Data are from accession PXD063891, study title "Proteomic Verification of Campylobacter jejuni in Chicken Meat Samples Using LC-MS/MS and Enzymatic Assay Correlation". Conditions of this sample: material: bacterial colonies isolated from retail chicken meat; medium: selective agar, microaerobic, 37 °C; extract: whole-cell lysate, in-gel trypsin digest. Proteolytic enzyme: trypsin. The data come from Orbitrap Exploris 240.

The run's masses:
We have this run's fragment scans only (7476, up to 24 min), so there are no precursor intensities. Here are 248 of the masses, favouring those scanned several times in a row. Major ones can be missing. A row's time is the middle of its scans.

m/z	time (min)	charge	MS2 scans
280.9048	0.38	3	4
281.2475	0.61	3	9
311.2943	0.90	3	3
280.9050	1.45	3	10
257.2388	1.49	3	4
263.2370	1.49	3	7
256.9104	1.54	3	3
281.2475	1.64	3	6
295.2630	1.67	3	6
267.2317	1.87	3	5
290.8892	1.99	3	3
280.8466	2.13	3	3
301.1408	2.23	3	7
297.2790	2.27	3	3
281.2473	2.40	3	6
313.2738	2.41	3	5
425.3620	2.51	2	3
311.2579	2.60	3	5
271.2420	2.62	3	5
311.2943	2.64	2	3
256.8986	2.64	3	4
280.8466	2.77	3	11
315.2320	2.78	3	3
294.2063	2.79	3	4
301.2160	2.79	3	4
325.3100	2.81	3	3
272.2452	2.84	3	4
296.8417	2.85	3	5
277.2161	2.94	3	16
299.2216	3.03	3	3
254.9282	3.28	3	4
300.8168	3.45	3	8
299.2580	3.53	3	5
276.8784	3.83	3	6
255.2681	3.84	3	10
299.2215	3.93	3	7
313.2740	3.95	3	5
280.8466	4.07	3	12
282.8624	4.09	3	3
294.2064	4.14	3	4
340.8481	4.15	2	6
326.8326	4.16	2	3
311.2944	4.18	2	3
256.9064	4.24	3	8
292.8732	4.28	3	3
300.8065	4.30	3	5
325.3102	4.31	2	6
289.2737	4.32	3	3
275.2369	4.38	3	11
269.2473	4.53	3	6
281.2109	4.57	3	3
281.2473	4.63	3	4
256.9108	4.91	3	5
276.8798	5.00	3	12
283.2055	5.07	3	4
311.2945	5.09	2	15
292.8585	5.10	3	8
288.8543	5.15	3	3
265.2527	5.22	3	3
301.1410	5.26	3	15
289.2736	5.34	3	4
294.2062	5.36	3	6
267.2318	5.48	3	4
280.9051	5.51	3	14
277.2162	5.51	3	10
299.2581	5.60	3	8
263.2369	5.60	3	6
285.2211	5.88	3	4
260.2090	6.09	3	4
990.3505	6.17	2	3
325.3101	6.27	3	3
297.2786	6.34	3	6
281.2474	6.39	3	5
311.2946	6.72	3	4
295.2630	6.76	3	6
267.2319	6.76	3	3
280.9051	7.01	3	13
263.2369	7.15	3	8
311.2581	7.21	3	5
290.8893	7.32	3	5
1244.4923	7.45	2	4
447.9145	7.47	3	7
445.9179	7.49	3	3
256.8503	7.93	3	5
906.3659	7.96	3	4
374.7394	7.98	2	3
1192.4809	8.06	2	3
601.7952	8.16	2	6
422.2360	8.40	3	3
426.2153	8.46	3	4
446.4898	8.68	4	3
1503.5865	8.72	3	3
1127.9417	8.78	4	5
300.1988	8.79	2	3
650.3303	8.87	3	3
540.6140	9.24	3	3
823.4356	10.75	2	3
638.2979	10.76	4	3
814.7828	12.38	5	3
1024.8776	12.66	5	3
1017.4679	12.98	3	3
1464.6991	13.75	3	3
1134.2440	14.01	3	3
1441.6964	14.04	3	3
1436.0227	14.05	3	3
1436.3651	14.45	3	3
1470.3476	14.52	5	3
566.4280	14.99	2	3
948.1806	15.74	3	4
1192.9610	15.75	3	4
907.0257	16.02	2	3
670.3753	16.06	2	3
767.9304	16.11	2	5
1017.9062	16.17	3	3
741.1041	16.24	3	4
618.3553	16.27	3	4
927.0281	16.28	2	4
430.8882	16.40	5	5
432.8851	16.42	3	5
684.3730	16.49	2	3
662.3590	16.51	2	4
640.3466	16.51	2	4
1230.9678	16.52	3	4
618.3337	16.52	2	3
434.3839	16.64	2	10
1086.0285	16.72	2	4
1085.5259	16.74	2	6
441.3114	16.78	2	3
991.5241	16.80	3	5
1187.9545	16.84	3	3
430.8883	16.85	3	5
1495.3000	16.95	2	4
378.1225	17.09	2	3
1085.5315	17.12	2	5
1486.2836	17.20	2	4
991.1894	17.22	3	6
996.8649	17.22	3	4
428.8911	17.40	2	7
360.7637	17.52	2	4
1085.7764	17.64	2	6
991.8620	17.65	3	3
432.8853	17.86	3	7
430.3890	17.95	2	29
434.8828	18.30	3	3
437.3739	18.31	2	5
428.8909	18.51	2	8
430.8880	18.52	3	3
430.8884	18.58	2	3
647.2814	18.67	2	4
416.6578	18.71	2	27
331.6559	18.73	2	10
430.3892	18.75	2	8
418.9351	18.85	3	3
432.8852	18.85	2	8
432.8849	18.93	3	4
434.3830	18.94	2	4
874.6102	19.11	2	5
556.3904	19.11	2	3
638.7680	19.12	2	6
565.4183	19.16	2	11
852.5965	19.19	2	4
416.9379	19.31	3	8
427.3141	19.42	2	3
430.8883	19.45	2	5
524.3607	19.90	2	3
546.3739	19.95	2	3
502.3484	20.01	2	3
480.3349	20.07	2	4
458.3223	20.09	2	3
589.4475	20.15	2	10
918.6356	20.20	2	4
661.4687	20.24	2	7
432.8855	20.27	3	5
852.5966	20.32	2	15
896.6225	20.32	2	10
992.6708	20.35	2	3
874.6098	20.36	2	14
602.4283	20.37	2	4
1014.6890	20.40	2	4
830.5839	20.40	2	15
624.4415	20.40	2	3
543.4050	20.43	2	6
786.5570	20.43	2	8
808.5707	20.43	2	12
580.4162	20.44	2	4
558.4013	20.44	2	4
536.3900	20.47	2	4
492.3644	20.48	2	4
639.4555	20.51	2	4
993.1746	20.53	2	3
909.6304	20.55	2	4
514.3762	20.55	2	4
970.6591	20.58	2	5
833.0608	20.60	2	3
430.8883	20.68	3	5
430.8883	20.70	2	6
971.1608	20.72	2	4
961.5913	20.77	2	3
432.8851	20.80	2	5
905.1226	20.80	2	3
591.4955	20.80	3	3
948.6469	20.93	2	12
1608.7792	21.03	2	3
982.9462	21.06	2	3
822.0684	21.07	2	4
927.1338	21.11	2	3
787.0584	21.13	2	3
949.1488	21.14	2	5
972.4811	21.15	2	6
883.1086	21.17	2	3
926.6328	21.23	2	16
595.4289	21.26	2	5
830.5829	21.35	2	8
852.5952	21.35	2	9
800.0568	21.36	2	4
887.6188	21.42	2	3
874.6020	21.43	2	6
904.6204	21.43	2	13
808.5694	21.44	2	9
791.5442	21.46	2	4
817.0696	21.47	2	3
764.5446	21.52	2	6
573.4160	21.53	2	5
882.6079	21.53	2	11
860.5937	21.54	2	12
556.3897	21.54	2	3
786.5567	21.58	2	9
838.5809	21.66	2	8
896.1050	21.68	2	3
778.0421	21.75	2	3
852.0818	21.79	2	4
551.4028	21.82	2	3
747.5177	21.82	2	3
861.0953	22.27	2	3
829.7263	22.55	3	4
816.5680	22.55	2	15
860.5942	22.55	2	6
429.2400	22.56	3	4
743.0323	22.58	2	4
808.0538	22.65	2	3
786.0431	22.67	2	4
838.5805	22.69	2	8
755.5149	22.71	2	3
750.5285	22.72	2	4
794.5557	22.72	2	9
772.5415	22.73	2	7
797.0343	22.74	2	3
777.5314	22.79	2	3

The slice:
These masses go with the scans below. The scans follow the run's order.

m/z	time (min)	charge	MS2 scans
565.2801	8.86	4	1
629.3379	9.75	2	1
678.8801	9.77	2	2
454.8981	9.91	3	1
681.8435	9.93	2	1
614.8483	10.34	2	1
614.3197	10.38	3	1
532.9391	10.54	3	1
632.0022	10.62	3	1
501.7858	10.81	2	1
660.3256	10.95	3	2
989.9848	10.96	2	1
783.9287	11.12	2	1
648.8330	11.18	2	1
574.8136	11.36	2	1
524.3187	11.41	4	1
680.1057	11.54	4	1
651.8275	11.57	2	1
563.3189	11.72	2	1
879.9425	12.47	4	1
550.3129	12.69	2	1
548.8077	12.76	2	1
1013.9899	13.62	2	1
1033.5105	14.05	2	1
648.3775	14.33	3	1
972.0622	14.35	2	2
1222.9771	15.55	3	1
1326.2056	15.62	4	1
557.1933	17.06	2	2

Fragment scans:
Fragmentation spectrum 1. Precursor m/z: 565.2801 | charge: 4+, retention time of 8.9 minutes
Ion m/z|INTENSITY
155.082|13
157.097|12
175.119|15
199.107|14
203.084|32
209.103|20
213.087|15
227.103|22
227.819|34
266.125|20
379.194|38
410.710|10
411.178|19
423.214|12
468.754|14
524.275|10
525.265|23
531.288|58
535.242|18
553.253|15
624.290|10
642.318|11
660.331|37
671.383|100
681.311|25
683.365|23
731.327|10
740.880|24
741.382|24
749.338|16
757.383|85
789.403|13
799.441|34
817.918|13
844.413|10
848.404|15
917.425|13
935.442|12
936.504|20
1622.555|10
Top hit: AHGWTAGPDSTLQHQPSQAIR, 0.99
Peak labels: int(GP) at 155.082, y1 at 175.119, b2 at 209.103, int(PD) at 213.087, b3 at 266.125, y8^2 at 468.754, y9-NH3^2 at 524.275, b5-H2O at 535.242, b5 at 553.253, b6 at 624.290, y6 at 671.383, b7 at 681.311, y12^2 at 683.365, y13^2 at 740.880, y13^2 isotope at 741.382, y14^2 at 789.403, y7 at 799.441, y15^2 at 817.918, y8 at 936.504

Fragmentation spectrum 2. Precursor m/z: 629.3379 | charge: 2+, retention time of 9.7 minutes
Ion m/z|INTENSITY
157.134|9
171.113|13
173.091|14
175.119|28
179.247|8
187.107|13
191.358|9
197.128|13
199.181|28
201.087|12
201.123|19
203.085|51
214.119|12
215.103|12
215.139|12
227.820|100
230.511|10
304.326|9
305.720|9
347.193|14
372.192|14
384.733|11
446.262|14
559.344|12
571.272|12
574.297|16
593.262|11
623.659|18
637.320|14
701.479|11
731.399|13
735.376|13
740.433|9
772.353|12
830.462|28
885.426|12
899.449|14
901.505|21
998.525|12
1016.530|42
Top hit: AAVDAGDVIVAEK, 0.99
Peak labels: y3 at 347.193, y4 at 446.262, y5 at 559.344, y8 at 830.462, y9 at 901.505, y10-H2O at 998.525, y10 at 1016.530

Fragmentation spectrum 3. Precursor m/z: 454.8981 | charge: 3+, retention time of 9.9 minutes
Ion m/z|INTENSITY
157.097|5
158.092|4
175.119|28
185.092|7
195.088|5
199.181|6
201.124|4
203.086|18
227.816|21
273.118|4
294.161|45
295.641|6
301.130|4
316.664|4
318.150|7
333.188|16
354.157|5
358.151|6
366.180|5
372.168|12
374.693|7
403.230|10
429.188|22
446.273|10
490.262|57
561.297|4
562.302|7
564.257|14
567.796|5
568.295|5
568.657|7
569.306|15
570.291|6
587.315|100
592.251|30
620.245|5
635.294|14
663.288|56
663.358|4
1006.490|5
Top hit: AYHGYAIPSIDR, 0.50 or AYHGYAIPSLDR, 0.50
Leucine and isoleucine cannot be told apart here.
Peak labels (best match): int(PS-CO) at 157.097, y1-NH3 at 158.092, y1 at 175.119, int(PS) at 185.092, int(HG) at 195.088, int(SI) at 201.124, y2-NH3 at 273.118, y5^2 at 294.161, int(YH) at 301.130, b3-H2O at 354.157, int(YHG) at 358.151, b3 at 372.168, y3 at 403.230, b4 at 429.188, y4 at 490.262, a5 at 564.257, y5-H2O at 569.306, y5-NH3 at 570.291, y5 at 587.315, b5 at 592.251, a6 at 635.294, b6 at 663.288

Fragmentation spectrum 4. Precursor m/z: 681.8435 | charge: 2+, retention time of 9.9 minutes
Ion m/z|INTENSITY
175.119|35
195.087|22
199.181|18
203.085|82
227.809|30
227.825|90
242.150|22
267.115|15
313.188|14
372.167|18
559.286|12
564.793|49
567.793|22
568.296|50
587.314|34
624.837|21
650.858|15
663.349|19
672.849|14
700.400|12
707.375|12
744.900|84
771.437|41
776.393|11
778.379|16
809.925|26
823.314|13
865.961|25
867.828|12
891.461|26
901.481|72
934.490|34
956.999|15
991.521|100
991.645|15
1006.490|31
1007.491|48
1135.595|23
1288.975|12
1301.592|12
Top hit: AYHGYAIPSIDR, 0.50 or AYHGYAIPSLDR, 0.50
Leucine and isoleucine cannot be told apart here.
Peak labels (best match): y1 at 175.119, b3 at 372.167, y10^2 at 564.793, y5 at 587.314, y6 at 700.400, y7 at 771.437, y9 at 991.521

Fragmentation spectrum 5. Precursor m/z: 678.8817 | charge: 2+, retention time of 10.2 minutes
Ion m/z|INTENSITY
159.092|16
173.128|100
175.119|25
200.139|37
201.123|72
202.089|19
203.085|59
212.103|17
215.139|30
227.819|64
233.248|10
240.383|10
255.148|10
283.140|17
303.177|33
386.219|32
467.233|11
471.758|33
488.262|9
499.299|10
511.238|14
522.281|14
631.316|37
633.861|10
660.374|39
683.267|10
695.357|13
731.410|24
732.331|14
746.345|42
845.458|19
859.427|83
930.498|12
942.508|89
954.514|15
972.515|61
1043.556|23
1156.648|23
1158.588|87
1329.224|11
Top hit: TVITPNAPMIATK, 0.99
Peak labels: a2 at 173.128, b2 at 201.123, int(PNA) at 283.140, y9^2 at 471.758, y10^2 at 522.281, y6 at 660.374, y7 at 731.410, y8 at 845.458, y9 at 942.508, y10 at 1043.556, y11 at 1156.648

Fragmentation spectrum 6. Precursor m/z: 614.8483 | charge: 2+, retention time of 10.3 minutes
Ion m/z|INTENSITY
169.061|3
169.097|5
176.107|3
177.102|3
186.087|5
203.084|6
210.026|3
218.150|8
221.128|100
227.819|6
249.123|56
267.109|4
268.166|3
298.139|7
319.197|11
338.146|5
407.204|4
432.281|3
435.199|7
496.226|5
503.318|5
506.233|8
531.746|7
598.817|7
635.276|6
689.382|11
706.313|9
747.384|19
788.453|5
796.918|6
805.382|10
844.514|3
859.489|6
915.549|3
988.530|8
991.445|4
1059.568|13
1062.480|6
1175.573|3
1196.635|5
Top hit: GQQATEALAVLK, 0.90
Peak labels: b2-NH3 at 169.061, b2 at 186.087, y8 at 844.514, y9 at 915.549
Further peaks fit a co-eluting peptide: TFVPAEHAEAVGEALTAK, charge 3, m/z 614.32; its peaks: y2 at 218.150, b2 at 249.123, y3 at 319.197, y4 at 432.281, y5 at 503.318, y7 at 689.382, y8 at 788.453, y9 at 859.489, y10 at 988.530, y11 at 1059.568, y12 at 1196.635

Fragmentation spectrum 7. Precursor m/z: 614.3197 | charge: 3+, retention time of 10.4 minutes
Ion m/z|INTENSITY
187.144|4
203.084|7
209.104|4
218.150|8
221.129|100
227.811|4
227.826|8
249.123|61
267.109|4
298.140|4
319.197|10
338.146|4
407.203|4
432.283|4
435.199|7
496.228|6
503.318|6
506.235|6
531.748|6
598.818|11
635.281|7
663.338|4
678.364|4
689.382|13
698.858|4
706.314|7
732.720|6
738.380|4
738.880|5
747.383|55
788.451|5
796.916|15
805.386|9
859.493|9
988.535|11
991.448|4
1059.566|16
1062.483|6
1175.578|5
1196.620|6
Top hit: TFVPAEHAEAVGEALTAK, 0.99
Peak labels: int(HA) at 209.104, y2 at 218.150, a2 at 221.129, b2 at 249.123, int(EH) at 267.109, int(PAE) at 298.140, y3 at 319.197, int(AEH) at 338.146, y4 at 432.283, int(PAEH) at 435.199, y5 at 503.318, int(PAEHA) at 506.235, y12^2 at 598.818, int(PAEHAE) at 635.281, y13^2 at 663.338, y7 at 689.382, y14^2 at 698.858, y15-H2O^2 at 738.380, y15-H2O^2 isotope at 738.880, y15^2 at 747.383, y8 at 788.451, y16^2 at 796.916, y9 at 859.493, y10 at 988.535, y11 at 1059.566, y12 at 1196.620

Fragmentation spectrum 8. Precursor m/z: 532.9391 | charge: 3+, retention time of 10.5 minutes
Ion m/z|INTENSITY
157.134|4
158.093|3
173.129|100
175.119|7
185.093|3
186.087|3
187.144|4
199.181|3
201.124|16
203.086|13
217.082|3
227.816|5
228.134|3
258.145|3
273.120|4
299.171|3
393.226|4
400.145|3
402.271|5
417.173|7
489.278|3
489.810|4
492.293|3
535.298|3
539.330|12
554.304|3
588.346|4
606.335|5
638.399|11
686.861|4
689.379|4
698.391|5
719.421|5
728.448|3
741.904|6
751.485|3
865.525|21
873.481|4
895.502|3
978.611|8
Top hit: QFVDAYDGLVDKAR, 0.85
Peak labels: y1-NH3 at 158.093, y1 at 175.119, y4 at 489.278, y5 at 588.346, y8 at 873.481
Further peaks fit a co-eluting peptide: SLGSSNAINIVHAAIK, charge 3, m/z 532.30; its peaks: b2 at 201.124, b3 at 258.145, y4 at 402.271, y5 at 539.330, y6 at 638.399, y7 at 751.485, y8 at 865.525, y9 at 978.611

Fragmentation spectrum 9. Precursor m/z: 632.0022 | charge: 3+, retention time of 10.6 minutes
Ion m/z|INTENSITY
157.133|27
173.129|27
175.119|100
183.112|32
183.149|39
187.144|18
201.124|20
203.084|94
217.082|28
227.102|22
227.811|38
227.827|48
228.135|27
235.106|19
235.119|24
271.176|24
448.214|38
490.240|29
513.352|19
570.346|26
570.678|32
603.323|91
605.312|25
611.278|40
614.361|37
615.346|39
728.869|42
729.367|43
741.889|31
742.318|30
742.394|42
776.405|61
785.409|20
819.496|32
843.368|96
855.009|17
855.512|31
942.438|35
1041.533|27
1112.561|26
Top hit: LNPLGSSLAAGHPFAATGGR, 0.90
Peak labels: y1 at 175.119, b2 at 228.135, y16^2 at 728.869, y16^2 isotope at 729.367, y8 at 776.405, y17^2 at 785.409, y11 at 1041.533, y12 at 1112.561

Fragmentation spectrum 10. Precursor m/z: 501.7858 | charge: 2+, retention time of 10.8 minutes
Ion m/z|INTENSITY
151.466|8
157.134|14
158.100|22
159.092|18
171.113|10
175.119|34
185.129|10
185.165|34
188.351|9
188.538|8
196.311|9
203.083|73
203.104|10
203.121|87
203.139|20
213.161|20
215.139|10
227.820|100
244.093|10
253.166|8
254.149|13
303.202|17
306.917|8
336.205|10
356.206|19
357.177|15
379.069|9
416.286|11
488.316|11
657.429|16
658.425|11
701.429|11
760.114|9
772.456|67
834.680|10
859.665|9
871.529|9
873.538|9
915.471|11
Top hit: MVDAGLLGVK, 0.95
Peak labels: a2 at 203.121, int(DAG) at 244.093, y3 at 303.202, int(DAGL) at 357.177, y4 at 416.286, y7 at 657.429, y8 at 772.456, y9 at 871.529

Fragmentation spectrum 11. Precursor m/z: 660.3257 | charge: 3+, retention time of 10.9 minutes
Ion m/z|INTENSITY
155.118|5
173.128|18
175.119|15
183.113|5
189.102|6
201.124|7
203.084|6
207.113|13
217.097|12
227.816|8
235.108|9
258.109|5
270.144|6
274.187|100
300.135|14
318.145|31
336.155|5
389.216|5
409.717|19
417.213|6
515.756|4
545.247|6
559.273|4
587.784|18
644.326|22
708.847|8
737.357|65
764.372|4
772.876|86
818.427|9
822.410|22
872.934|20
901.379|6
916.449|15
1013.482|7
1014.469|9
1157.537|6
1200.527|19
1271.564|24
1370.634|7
Top hit: FSTVAGELGSPDSWRDVR, 0.99
Peak labels: int(TV-CO) at 173.128, y1 at 175.119, int(TV-H2O) at 183.113, int(TV) at 201.124, a2 at 207.113, b2-H2O at 217.097, b2 at 235.108, int(AGE) at 258.109, y2 at 274.187, b3-H2O at 318.145, b3 at 336.155, y3 at 389.216, y6^2 at 409.717, b4-H2O at 417.213, y8^2 at 515.756, int(DSWR) at 545.247, y9^2 at 559.273, y10^2 at 587.784, y11^2 at 644.326, y12^2 at 708.847, y13^2 at 737.357, y14^2 at 772.876, y6 at 818.427, y15^2 at 822.410, y16^2 at 872.934, y17^2 at 916.449, y8-NH3 at 1013.482, y10-NH3 at 1157.537

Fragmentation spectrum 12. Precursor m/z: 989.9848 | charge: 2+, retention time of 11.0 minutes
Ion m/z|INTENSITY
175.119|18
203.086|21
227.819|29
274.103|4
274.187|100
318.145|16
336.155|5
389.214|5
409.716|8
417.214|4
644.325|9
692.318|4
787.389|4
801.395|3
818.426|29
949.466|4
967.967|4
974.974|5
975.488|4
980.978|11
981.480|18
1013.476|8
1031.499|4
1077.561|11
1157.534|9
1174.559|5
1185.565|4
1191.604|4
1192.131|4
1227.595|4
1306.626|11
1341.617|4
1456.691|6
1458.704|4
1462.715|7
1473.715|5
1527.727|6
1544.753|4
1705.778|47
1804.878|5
Same neutral mass as scan 11, at another charge and at about the same time. The peaks in common include that scan's b3, y1, y2, y3, y6 and y11^2.
Top hit: FSTVAGELGSPDSWRDVR, 0.99
Peak labels: y1 at 175.119, y2 at 274.187, b3-H2O at 318.145, b3 at 336.155, y3 at 389.214, b4-H2O at 417.214, y11^2 at 644.325, b7 at 692.318, y6-NH3 at 801.395, y6 at 818.426, b10 at 949.466, p-H2O^2 at 980.978, p-NH3^2 at 981.480, y8-NH3 at 1013.476, y10-NH3 at 1157.534, y10 at 1174.559, y13-NH3 at 1456.691, y13 at 1473.715, y14-NH3 at 1527.727, y14 at 1544.753, b16 at 1705.778

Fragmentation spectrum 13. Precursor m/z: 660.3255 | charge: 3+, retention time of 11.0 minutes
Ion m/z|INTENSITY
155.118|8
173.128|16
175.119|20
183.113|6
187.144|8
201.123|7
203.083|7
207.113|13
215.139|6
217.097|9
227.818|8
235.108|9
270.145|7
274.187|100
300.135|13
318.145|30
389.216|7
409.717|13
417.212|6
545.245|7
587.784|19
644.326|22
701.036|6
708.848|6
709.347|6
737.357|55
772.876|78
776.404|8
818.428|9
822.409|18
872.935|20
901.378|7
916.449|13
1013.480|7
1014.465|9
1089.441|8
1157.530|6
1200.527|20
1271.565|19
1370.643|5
The same neutral mass as scan 12, at another charge and at about the same time. Recurring here: that scan's y1, y2, y3, y6 and y11^2.
Top hit: FSTVAGELGSPDSWRDVR, 0.99
Peak labels: int(TV-CO) at 173.128, y1 at 175.119, int(TV-H2O) at 183.113, int(TV) at 201.123, a2 at 207.113, b2-H2O at 217.097, b2 at 235.108, y2 at 274.187, b3-H2O at 318.145, y3 at 389.216, y6^2 at 409.717, b4-H2O at 417.212, int(DSWR) at 545.245, y10^2 at 587.784, y11^2 at 644.326, y12^2 at 708.848, y12^2 isotope at 709.347, y13^2 at 737.357, y14^2 at 772.876, y6 at 818.428, y15^2 at 822.409, y16^2 at 872.935, y17^2 at 916.449, y8-NH3 at 1013.480, y10-NH3 at 1157.530

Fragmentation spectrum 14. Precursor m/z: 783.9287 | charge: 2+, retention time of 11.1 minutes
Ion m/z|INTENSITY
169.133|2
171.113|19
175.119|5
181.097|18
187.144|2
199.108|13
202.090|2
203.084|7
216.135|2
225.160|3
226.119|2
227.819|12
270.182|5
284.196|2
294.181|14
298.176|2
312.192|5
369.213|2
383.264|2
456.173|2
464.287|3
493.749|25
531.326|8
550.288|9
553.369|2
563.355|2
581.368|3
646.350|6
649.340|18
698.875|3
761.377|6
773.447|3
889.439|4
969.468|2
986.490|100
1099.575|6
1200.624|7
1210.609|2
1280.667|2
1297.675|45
Top hit: GIVPTLPQDDATAIR, 0.99
Peak labels: b2 at 171.113, y1 at 175.119, int(PT-H2O) at 181.097, int(PT) at 199.108, int(PQ) at 226.119, b3 at 270.182, int(PTL-H2O) at 294.181, int(VPT) at 298.176, int(PTL) at 312.192, int(PQDD) at 456.173, y9^2 at 493.749, y5 at 531.326, y10^2 at 550.288, a6 at 553.369, b6-H2O at 563.355, b6 at 581.368, y6 at 646.350, y12^2 at 649.340, y13^2 at 698.875, y7 at 761.377, y8 at 889.439, y9-NH3 at 969.468, y9 at 986.490, y10 at 1099.575, y11 at 1200.624, y12 at 1297.675

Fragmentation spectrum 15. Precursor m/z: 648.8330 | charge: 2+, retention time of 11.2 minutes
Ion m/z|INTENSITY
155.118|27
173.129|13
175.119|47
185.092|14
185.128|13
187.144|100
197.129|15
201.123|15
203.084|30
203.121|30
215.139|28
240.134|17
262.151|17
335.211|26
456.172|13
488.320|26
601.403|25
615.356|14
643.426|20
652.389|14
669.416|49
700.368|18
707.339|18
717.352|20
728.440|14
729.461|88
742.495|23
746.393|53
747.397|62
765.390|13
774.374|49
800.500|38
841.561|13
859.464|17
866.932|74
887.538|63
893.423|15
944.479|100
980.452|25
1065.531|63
Top hit: EIAFAAADVYAR, 0.60
Peak labels: y1 at 175.119, a2 at 215.139, y7 at 765.390

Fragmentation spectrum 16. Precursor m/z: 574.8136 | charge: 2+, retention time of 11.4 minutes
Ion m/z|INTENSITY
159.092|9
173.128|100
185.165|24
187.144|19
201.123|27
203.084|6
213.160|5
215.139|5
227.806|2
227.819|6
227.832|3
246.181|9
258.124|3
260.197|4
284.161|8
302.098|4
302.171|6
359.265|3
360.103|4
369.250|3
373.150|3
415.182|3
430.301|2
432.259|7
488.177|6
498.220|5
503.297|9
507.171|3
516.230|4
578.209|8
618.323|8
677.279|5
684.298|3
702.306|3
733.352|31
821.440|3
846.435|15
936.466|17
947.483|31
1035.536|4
Top hit: LVDDEFAVLK, 0.90
Peak labels: a2 at 185.165, b2 at 213.160, y2 at 260.197, y3 at 359.265, y4 at 430.301, y7 at 821.440, y8 at 936.466, y9 at 1035.536

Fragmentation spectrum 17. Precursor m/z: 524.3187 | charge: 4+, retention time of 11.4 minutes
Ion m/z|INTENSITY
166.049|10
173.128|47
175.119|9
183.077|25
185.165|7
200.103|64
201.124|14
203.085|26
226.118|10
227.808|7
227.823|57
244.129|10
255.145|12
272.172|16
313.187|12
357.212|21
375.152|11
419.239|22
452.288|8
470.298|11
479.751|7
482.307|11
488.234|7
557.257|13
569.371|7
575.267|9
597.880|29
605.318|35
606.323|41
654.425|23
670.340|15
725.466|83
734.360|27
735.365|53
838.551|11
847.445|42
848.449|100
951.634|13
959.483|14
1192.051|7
Top hit: SLSTADLVIGSVLIPGKKAPK, 0.90
Peak labels: a2 at 173.128, b2 at 201.124, int(GSV-H2O) at 226.118, int(GSV) at 244.129, int(VIGS) at 357.212, int(STAD) at 375.152, int(PGKKA) at 482.307, b6-H2O at 557.257, y11^2 at 569.371, b6 at 575.267, y12^2 at 597.880, y13^2 at 654.425, b7-H2O at 670.340, y7 at 725.466, y8 at 838.551, y9 at 951.634

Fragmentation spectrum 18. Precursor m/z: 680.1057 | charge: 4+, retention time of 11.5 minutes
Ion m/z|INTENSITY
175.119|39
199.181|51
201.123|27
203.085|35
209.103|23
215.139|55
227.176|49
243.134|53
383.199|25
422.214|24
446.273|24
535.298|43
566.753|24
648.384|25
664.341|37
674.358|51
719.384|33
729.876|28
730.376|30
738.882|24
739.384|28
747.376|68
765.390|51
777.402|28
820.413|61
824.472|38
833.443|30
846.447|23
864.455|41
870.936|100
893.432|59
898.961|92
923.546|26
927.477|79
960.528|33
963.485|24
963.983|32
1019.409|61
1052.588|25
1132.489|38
Top hit: HAVNLETVLTYEGTHEVHQLTLGR, 0.70 or HAVNLETVLTYEGTHEVHQLTIGR, 0.30
Leucine and isoleucine cannot be told apart here.
Peak labels (best match): y1 at 175.119, int(TV) at 201.123, b2 at 209.103, int(LT) at 215.139, int(LE) at 243.134, b7^2 at 383.199, b4 at 422.214, y4 at 446.273, b5 at 535.298, b6 at 664.341, y12^2 at 674.358, y13-H2O^2 at 729.876, y13-H2O^2 isotope at 730.376, y13^2 at 738.882, y13^2 isotope at 739.384, b7-H2O at 747.376, b7 at 765.390, y14^2 at 820.413, y7 at 824.472, b8-H2O at 846.447, b8 at 864.455, y15^2 at 870.936, y8 at 923.546, y16^2 at 927.477, y9 at 1052.588

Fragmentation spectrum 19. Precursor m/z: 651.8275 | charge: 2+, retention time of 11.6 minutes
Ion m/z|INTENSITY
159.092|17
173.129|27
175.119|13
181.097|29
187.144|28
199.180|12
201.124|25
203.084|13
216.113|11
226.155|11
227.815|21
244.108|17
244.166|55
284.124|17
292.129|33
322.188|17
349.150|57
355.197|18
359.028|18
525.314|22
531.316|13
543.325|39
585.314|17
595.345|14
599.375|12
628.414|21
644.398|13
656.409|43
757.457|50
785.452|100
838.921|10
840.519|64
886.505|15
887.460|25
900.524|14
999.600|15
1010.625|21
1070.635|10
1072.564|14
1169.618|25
Top hit: GWATPWTVGAEK, 0.60
Peak labels: W immonium at 159.092, a2 at 216.113, b2 at 244.108, y8 at 887.460

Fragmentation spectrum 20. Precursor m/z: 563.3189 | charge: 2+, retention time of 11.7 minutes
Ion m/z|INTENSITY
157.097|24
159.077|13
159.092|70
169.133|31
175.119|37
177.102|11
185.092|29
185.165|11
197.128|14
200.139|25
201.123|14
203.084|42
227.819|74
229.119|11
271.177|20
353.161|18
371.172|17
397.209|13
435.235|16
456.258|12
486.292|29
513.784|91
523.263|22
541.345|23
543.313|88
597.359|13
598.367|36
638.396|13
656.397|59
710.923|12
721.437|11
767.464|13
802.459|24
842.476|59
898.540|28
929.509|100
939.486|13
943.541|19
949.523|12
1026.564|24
Top hit: VPSWLGPLEK, 0.99
Peak labels: int(PS-CO) at 157.097, W immonium at 159.092, a2 at 169.133, int(PS) at 185.092, b2 at 197.128, int(PSW-H2O) at 353.161, int(PSW) at 371.172, int(GPLE) at 397.209, y4 at 486.292, y9^2 at 513.784, y5 at 543.313, y6 at 656.397, y7 at 842.476, y8 at 929.509, y9 at 1026.564

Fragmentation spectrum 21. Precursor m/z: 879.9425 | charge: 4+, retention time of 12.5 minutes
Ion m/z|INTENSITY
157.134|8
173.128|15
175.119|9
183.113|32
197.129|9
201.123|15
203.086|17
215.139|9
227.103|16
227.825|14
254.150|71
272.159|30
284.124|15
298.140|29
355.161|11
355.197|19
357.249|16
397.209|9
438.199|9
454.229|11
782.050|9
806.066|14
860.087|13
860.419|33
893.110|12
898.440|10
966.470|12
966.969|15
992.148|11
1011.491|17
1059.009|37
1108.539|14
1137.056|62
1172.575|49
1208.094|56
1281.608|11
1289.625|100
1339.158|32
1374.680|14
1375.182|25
Top hit: ISALTGPEAVYAAGVGQHQMWAAQFVEFERPR, 0.90
Peak labels: a2 at 173.128, y1 at 175.119, b2-H2O at 183.113, int(LT-H2O) at 197.129, b2 at 201.123, int(LT) at 215.139, int(PE) at 227.103, b3-H2O at 254.150, b3 at 272.159, int(GPE) at 284.124, int(PEA) at 298.140, int(GPEA) at 355.161, int(PEAV) at 397.209, y20^3 at 782.050, y22^3 at 860.087, y22^3 isotope at 860.419, y23^3 at 893.110, y15^2 at 966.470, y15^2 isotope at 966.969, y26^3 at 992.148, y17^2 at 1059.009, y18^2 at 1108.539, y19^2 at 1137.056, y20^2 at 1172.575, y21^2 at 1208.094, y22^2 at 1289.625, y23^2 at 1339.158, y24^2 at 1374.680, y24^2 isotope at 1375.182

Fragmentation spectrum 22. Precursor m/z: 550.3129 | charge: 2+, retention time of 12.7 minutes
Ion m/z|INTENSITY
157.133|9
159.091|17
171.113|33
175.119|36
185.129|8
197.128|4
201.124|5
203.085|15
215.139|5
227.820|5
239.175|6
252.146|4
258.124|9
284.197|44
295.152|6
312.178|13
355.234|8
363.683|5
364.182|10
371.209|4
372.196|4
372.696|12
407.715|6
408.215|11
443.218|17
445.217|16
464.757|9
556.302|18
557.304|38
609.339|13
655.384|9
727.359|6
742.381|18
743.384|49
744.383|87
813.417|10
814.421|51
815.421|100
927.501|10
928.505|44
Top hit: GLLAWLMHR picked at isotope +3, 0.99
Peak labels: W immonium at 159.091, b2 at 171.113, y1 at 175.119, b3 at 284.197, y2-NH3 at 295.152, y2 at 312.178, b4 at 355.234, int(LAW) at 371.209, y3 at 443.218, y4 at 556.302, y4 isotope at 557.304, y5 at 742.381, y5 isotope at 743.384, y5 2nd isotope at 744.383, y6 at 813.417, y6 isotope at 814.421, y6 2nd isotope at 815.421

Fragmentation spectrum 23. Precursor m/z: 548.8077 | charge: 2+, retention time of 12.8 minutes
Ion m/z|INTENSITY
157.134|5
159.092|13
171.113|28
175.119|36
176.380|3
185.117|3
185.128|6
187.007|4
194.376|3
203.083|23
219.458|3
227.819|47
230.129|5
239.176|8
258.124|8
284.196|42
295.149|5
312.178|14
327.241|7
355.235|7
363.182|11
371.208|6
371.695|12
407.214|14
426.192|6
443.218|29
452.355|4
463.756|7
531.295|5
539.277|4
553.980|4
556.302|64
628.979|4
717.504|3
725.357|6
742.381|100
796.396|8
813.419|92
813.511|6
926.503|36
Top hit: GLLAWLMHR, 0.99
Peak labels: int(LA-CO) at 157.134, W immonium at 159.092, b2 at 171.113, y1 at 175.119, int(LA) at 185.128, int(AW-CO) at 230.129, int(AW) at 258.124, b3 at 284.196, y2-NH3 at 295.149, y2 at 312.178, a4 at 327.241, b4 at 355.235, y5-NH3^2 at 363.182, int(LAW) at 371.208, y5^2 at 371.695, y6^2 at 407.214, y3-NH3 at 426.192, y3 at 443.218, y7^2 at 463.756, y4-NH3 at 539.277, y4 at 556.302, y5-NH3 at 725.357, y5 at 742.381, y6-NH3 at 796.396, y6 at 813.419, y7 at 926.503

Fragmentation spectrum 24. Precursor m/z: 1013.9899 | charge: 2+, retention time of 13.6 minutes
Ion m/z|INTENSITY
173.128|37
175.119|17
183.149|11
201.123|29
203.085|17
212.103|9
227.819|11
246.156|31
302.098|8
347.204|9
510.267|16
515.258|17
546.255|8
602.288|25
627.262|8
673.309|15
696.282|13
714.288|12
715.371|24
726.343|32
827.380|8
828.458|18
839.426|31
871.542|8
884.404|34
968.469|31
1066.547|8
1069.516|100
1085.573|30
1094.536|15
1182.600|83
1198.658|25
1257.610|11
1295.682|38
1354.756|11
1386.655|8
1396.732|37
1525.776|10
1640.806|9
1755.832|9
Top hit: SLADDETLLTELSEYTAR, 0.99
Peak labels: a2 at 173.128, y1 at 175.119, b2 at 201.123, y2 at 246.156, int(ADD) at 302.098, y3 at 347.204, y4 at 510.267, b7-H2O at 714.288, y6 at 726.343, b8-H2O at 827.380, y7 at 839.426, y8 at 968.469, y9 at 1069.516, y10 at 1182.600, y11 at 1295.682, y12 at 1396.732, y13 at 1525.776, y14 at 1640.806, y15 at 1755.832

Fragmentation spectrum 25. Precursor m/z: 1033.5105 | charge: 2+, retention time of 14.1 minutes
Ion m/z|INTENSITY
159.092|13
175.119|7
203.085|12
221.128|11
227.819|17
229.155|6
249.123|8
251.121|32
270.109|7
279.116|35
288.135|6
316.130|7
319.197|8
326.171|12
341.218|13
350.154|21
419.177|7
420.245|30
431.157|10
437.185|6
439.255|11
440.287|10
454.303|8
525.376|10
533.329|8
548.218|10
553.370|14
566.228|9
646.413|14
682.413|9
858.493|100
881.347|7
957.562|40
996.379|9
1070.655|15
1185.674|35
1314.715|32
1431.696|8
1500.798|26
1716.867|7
Top hit: MFASEWEDIVPDLITTAK, 0.99
Peak labels: W immonium at 159.092, a2 at 251.121, b2 at 279.116, int(EW-CO) at 288.135, int(EW) at 316.130, y3 at 319.197, int(PDL) at 326.171, b3 at 350.154, b4-H2O at 419.177, y4 at 420.245, int(WED) at 431.157, b4 at 437.185, int(PDLI) at 439.255, y5 at 533.329, b5-H2O at 548.218, b5 at 566.228, y6 at 646.413, y8 at 858.493, b7 at 881.347, y9 at 957.562, b8 at 996.379, y10 at 1070.655, y11 at 1185.674, y12 at 1314.715, y13 at 1500.798, y15 at 1716.867

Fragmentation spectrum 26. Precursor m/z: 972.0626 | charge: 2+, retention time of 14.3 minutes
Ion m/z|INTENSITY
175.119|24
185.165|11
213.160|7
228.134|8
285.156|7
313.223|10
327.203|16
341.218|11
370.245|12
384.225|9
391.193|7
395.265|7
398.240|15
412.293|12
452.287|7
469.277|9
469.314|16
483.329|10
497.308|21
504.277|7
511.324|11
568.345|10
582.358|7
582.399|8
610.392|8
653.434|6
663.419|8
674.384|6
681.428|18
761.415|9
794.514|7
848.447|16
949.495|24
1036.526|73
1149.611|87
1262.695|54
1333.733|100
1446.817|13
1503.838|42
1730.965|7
Top hit: VLGGLGIAILSTSSGLLTDR, 0.99
Peak labels: y1 at 175.119, a2 at 185.165, b2 at 213.160, int(LGG) at 228.134, int(GGLG) at 285.156, b4 at 327.203, int(LGGL) at 341.218, y3 at 391.193, a6 at 469.314, b6 at 497.308, y4 at 504.277, a7 at 582.399, b7 at 610.392, a8 at 653.434, b8-H2O at 663.419, y6 at 674.384, b8 at 681.428, y7 at 761.415, b9 at 794.514, y8 at 848.447, y9 at 949.495, y10 at 1036.526, y11 at 1149.611, y12 at 1262.695, y13 at 1333.733, y14 at 1446.817, y15 at 1503.838, y18 at 1730.965

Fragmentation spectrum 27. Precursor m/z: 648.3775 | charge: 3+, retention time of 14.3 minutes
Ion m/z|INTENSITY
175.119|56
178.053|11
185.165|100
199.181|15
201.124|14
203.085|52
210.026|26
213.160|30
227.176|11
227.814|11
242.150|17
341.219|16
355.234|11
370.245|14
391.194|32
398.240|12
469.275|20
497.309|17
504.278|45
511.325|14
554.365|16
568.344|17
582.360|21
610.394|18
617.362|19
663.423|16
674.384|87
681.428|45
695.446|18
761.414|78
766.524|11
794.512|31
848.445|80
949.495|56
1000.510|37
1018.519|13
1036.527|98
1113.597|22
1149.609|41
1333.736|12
The same neutral mass as scan 26, at another charge and at about the same time. Recurring here: scan 26's y4, y6, y7, y8, y9, y10, y11 and y13.
Top hit: VLGGLGIAILSTSSGLLTDR, 0.99
Peak labels: y1 at 175.119, a2 at 185.165, int(IL-CO) at 199.181, int(LS) at 201.124, b2 at 213.160, int(IL) at 227.176, int(GIA) at 242.150, int(LGGL) at 341.219, int(LGIA) at 355.234, y3 at 391.194, b6 at 497.309, y4 at 504.278, b7 at 610.394, y5 at 617.362, b8-H2O at 663.423, y6 at 674.384, b8 at 681.428, y7 at 761.414, b9 at 794.512, y8 at 848.445, y9 at 949.495, y10-H2O at 1018.519, y10 at 1036.527, y11 at 1149.609, y13 at 1333.736

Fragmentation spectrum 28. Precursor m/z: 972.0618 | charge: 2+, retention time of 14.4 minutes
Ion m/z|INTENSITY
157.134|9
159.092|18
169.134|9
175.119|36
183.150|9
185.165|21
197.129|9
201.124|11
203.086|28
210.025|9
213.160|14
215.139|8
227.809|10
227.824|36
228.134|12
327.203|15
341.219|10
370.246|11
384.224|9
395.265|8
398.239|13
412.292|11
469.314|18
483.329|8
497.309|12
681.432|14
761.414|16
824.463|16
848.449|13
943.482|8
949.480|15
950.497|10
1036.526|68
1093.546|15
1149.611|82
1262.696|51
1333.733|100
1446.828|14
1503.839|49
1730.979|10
The same precursor as scan 26 and at about the same time. Recurring here: scan 26's y8, y10, y11, y12, y13, y14, y15 and y18.
Top hit: VLGGLGIAILSTSSGLLTDR, 0.99
Peak labels: y1 at 175.119, a2 at 185.165, int(LT-H2O) at 197.129, int(LS) at 201.124, b2 at 213.160, int(LT) at 215.139, int(LGG) at 228.134, b4 at 327.203, int(LGGL) at 341.219, a6 at 469.314, b6 at 497.309, b8 at 681.432, y7 at 761.414, y8 at 848.449, y10 at 1036.526, y11 at 1149.611, y12 at 1262.696, y13 at 1333.733, y14 at 1446.828, y15 at 1503.839, y18 at 1730.979

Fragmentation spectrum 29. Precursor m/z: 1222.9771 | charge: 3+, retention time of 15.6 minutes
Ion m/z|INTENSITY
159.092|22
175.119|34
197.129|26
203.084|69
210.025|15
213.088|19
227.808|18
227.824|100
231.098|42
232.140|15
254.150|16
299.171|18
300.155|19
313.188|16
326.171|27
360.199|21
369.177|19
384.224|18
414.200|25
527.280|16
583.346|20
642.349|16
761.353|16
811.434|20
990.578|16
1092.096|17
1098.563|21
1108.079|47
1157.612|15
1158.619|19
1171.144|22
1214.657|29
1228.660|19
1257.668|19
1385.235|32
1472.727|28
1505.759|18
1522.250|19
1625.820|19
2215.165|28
Top hit: GGADLINAVVQDSIVPVIETGIGNVHMFIDSSATVK, 0.60
Peak labels: int(INA) at 299.171, int(ADL) at 300.155, int(NAVV) at 384.224, b5 at 414.200, b6 at 527.280, b9 at 811.434, y10 at 1098.563, y21^2 at 1108.079, y22^2 at 1157.612, y24^2 at 1257.668, y14 at 1505.759, y21 at 2215.165

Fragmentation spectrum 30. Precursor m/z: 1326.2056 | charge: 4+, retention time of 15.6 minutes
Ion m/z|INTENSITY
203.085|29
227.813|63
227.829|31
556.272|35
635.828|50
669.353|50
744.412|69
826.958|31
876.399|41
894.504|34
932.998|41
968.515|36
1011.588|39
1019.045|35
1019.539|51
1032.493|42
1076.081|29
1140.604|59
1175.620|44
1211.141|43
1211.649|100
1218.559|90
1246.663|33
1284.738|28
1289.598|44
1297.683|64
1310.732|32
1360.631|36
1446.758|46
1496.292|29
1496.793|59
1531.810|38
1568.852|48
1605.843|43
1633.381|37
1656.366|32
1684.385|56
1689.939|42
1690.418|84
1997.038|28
Top hit: not identified

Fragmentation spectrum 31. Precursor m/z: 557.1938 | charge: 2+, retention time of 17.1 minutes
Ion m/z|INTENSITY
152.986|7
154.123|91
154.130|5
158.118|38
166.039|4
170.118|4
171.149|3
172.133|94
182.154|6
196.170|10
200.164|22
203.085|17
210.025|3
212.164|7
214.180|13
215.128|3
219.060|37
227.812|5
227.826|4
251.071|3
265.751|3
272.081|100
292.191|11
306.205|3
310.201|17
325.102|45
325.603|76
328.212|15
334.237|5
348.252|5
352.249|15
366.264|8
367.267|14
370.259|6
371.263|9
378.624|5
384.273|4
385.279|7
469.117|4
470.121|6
Top hit: no confident match

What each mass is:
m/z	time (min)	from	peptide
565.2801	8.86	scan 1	AHGWTAGPDSTLQHQPSQAIR
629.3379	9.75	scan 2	AAVDAGDVIVAEK
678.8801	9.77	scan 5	TVITPNAPMIATK
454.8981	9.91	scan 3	AYHGYAIPSIDR (I or L uncertain)
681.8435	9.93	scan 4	AYHGYAIPSIDR (I or L uncertain)
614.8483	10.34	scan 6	GQQATEALAVLK
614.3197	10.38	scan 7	TFVPAEHAEAVGEALTAK
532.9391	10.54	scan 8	QFVDAYDGLVDKAR
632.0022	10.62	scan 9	LNPLGSSLAAGHPFAATGGR
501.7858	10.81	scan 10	MVDAGLLGVK
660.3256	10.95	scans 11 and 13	FSTVAGELGSPDSWRDVR
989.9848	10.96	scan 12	FSTVAGELGSPDSWRDVR
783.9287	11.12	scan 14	GIVPTLPQDDATAIR
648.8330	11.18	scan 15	EIAFAAADVYAR (uncertain)
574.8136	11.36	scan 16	LVDDEFAVLK
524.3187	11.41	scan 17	SLSTADLVIGSVLIPGKKAPK
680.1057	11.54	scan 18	HAVNLETVLTYEGTHEVHQLTLGR (I or L uncertain)
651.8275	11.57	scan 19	GWATPWTVGAEK (uncertain)
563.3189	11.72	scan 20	VPSWLGPLEK
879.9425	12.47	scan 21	ISALTGPEAVYAAGVGQHQMWAAQFVEFERPR
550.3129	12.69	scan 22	GLLAWLMHR picked at isotope +3
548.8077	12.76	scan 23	GLLAWLMHR
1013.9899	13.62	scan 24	SLADDETLLTELSEYTAR
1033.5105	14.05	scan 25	MFASEWEDIVPDLITTAK
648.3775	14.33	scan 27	VLGGLGIAILSTSSGLLTDR
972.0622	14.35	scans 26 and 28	VLGGLGIAILSTSSGLLTDR
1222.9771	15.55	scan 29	GGADLINAVVQDSIVPVIETGIGNVHMFIDSSATVK (uncertain)
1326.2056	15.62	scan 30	no label
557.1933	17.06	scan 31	no label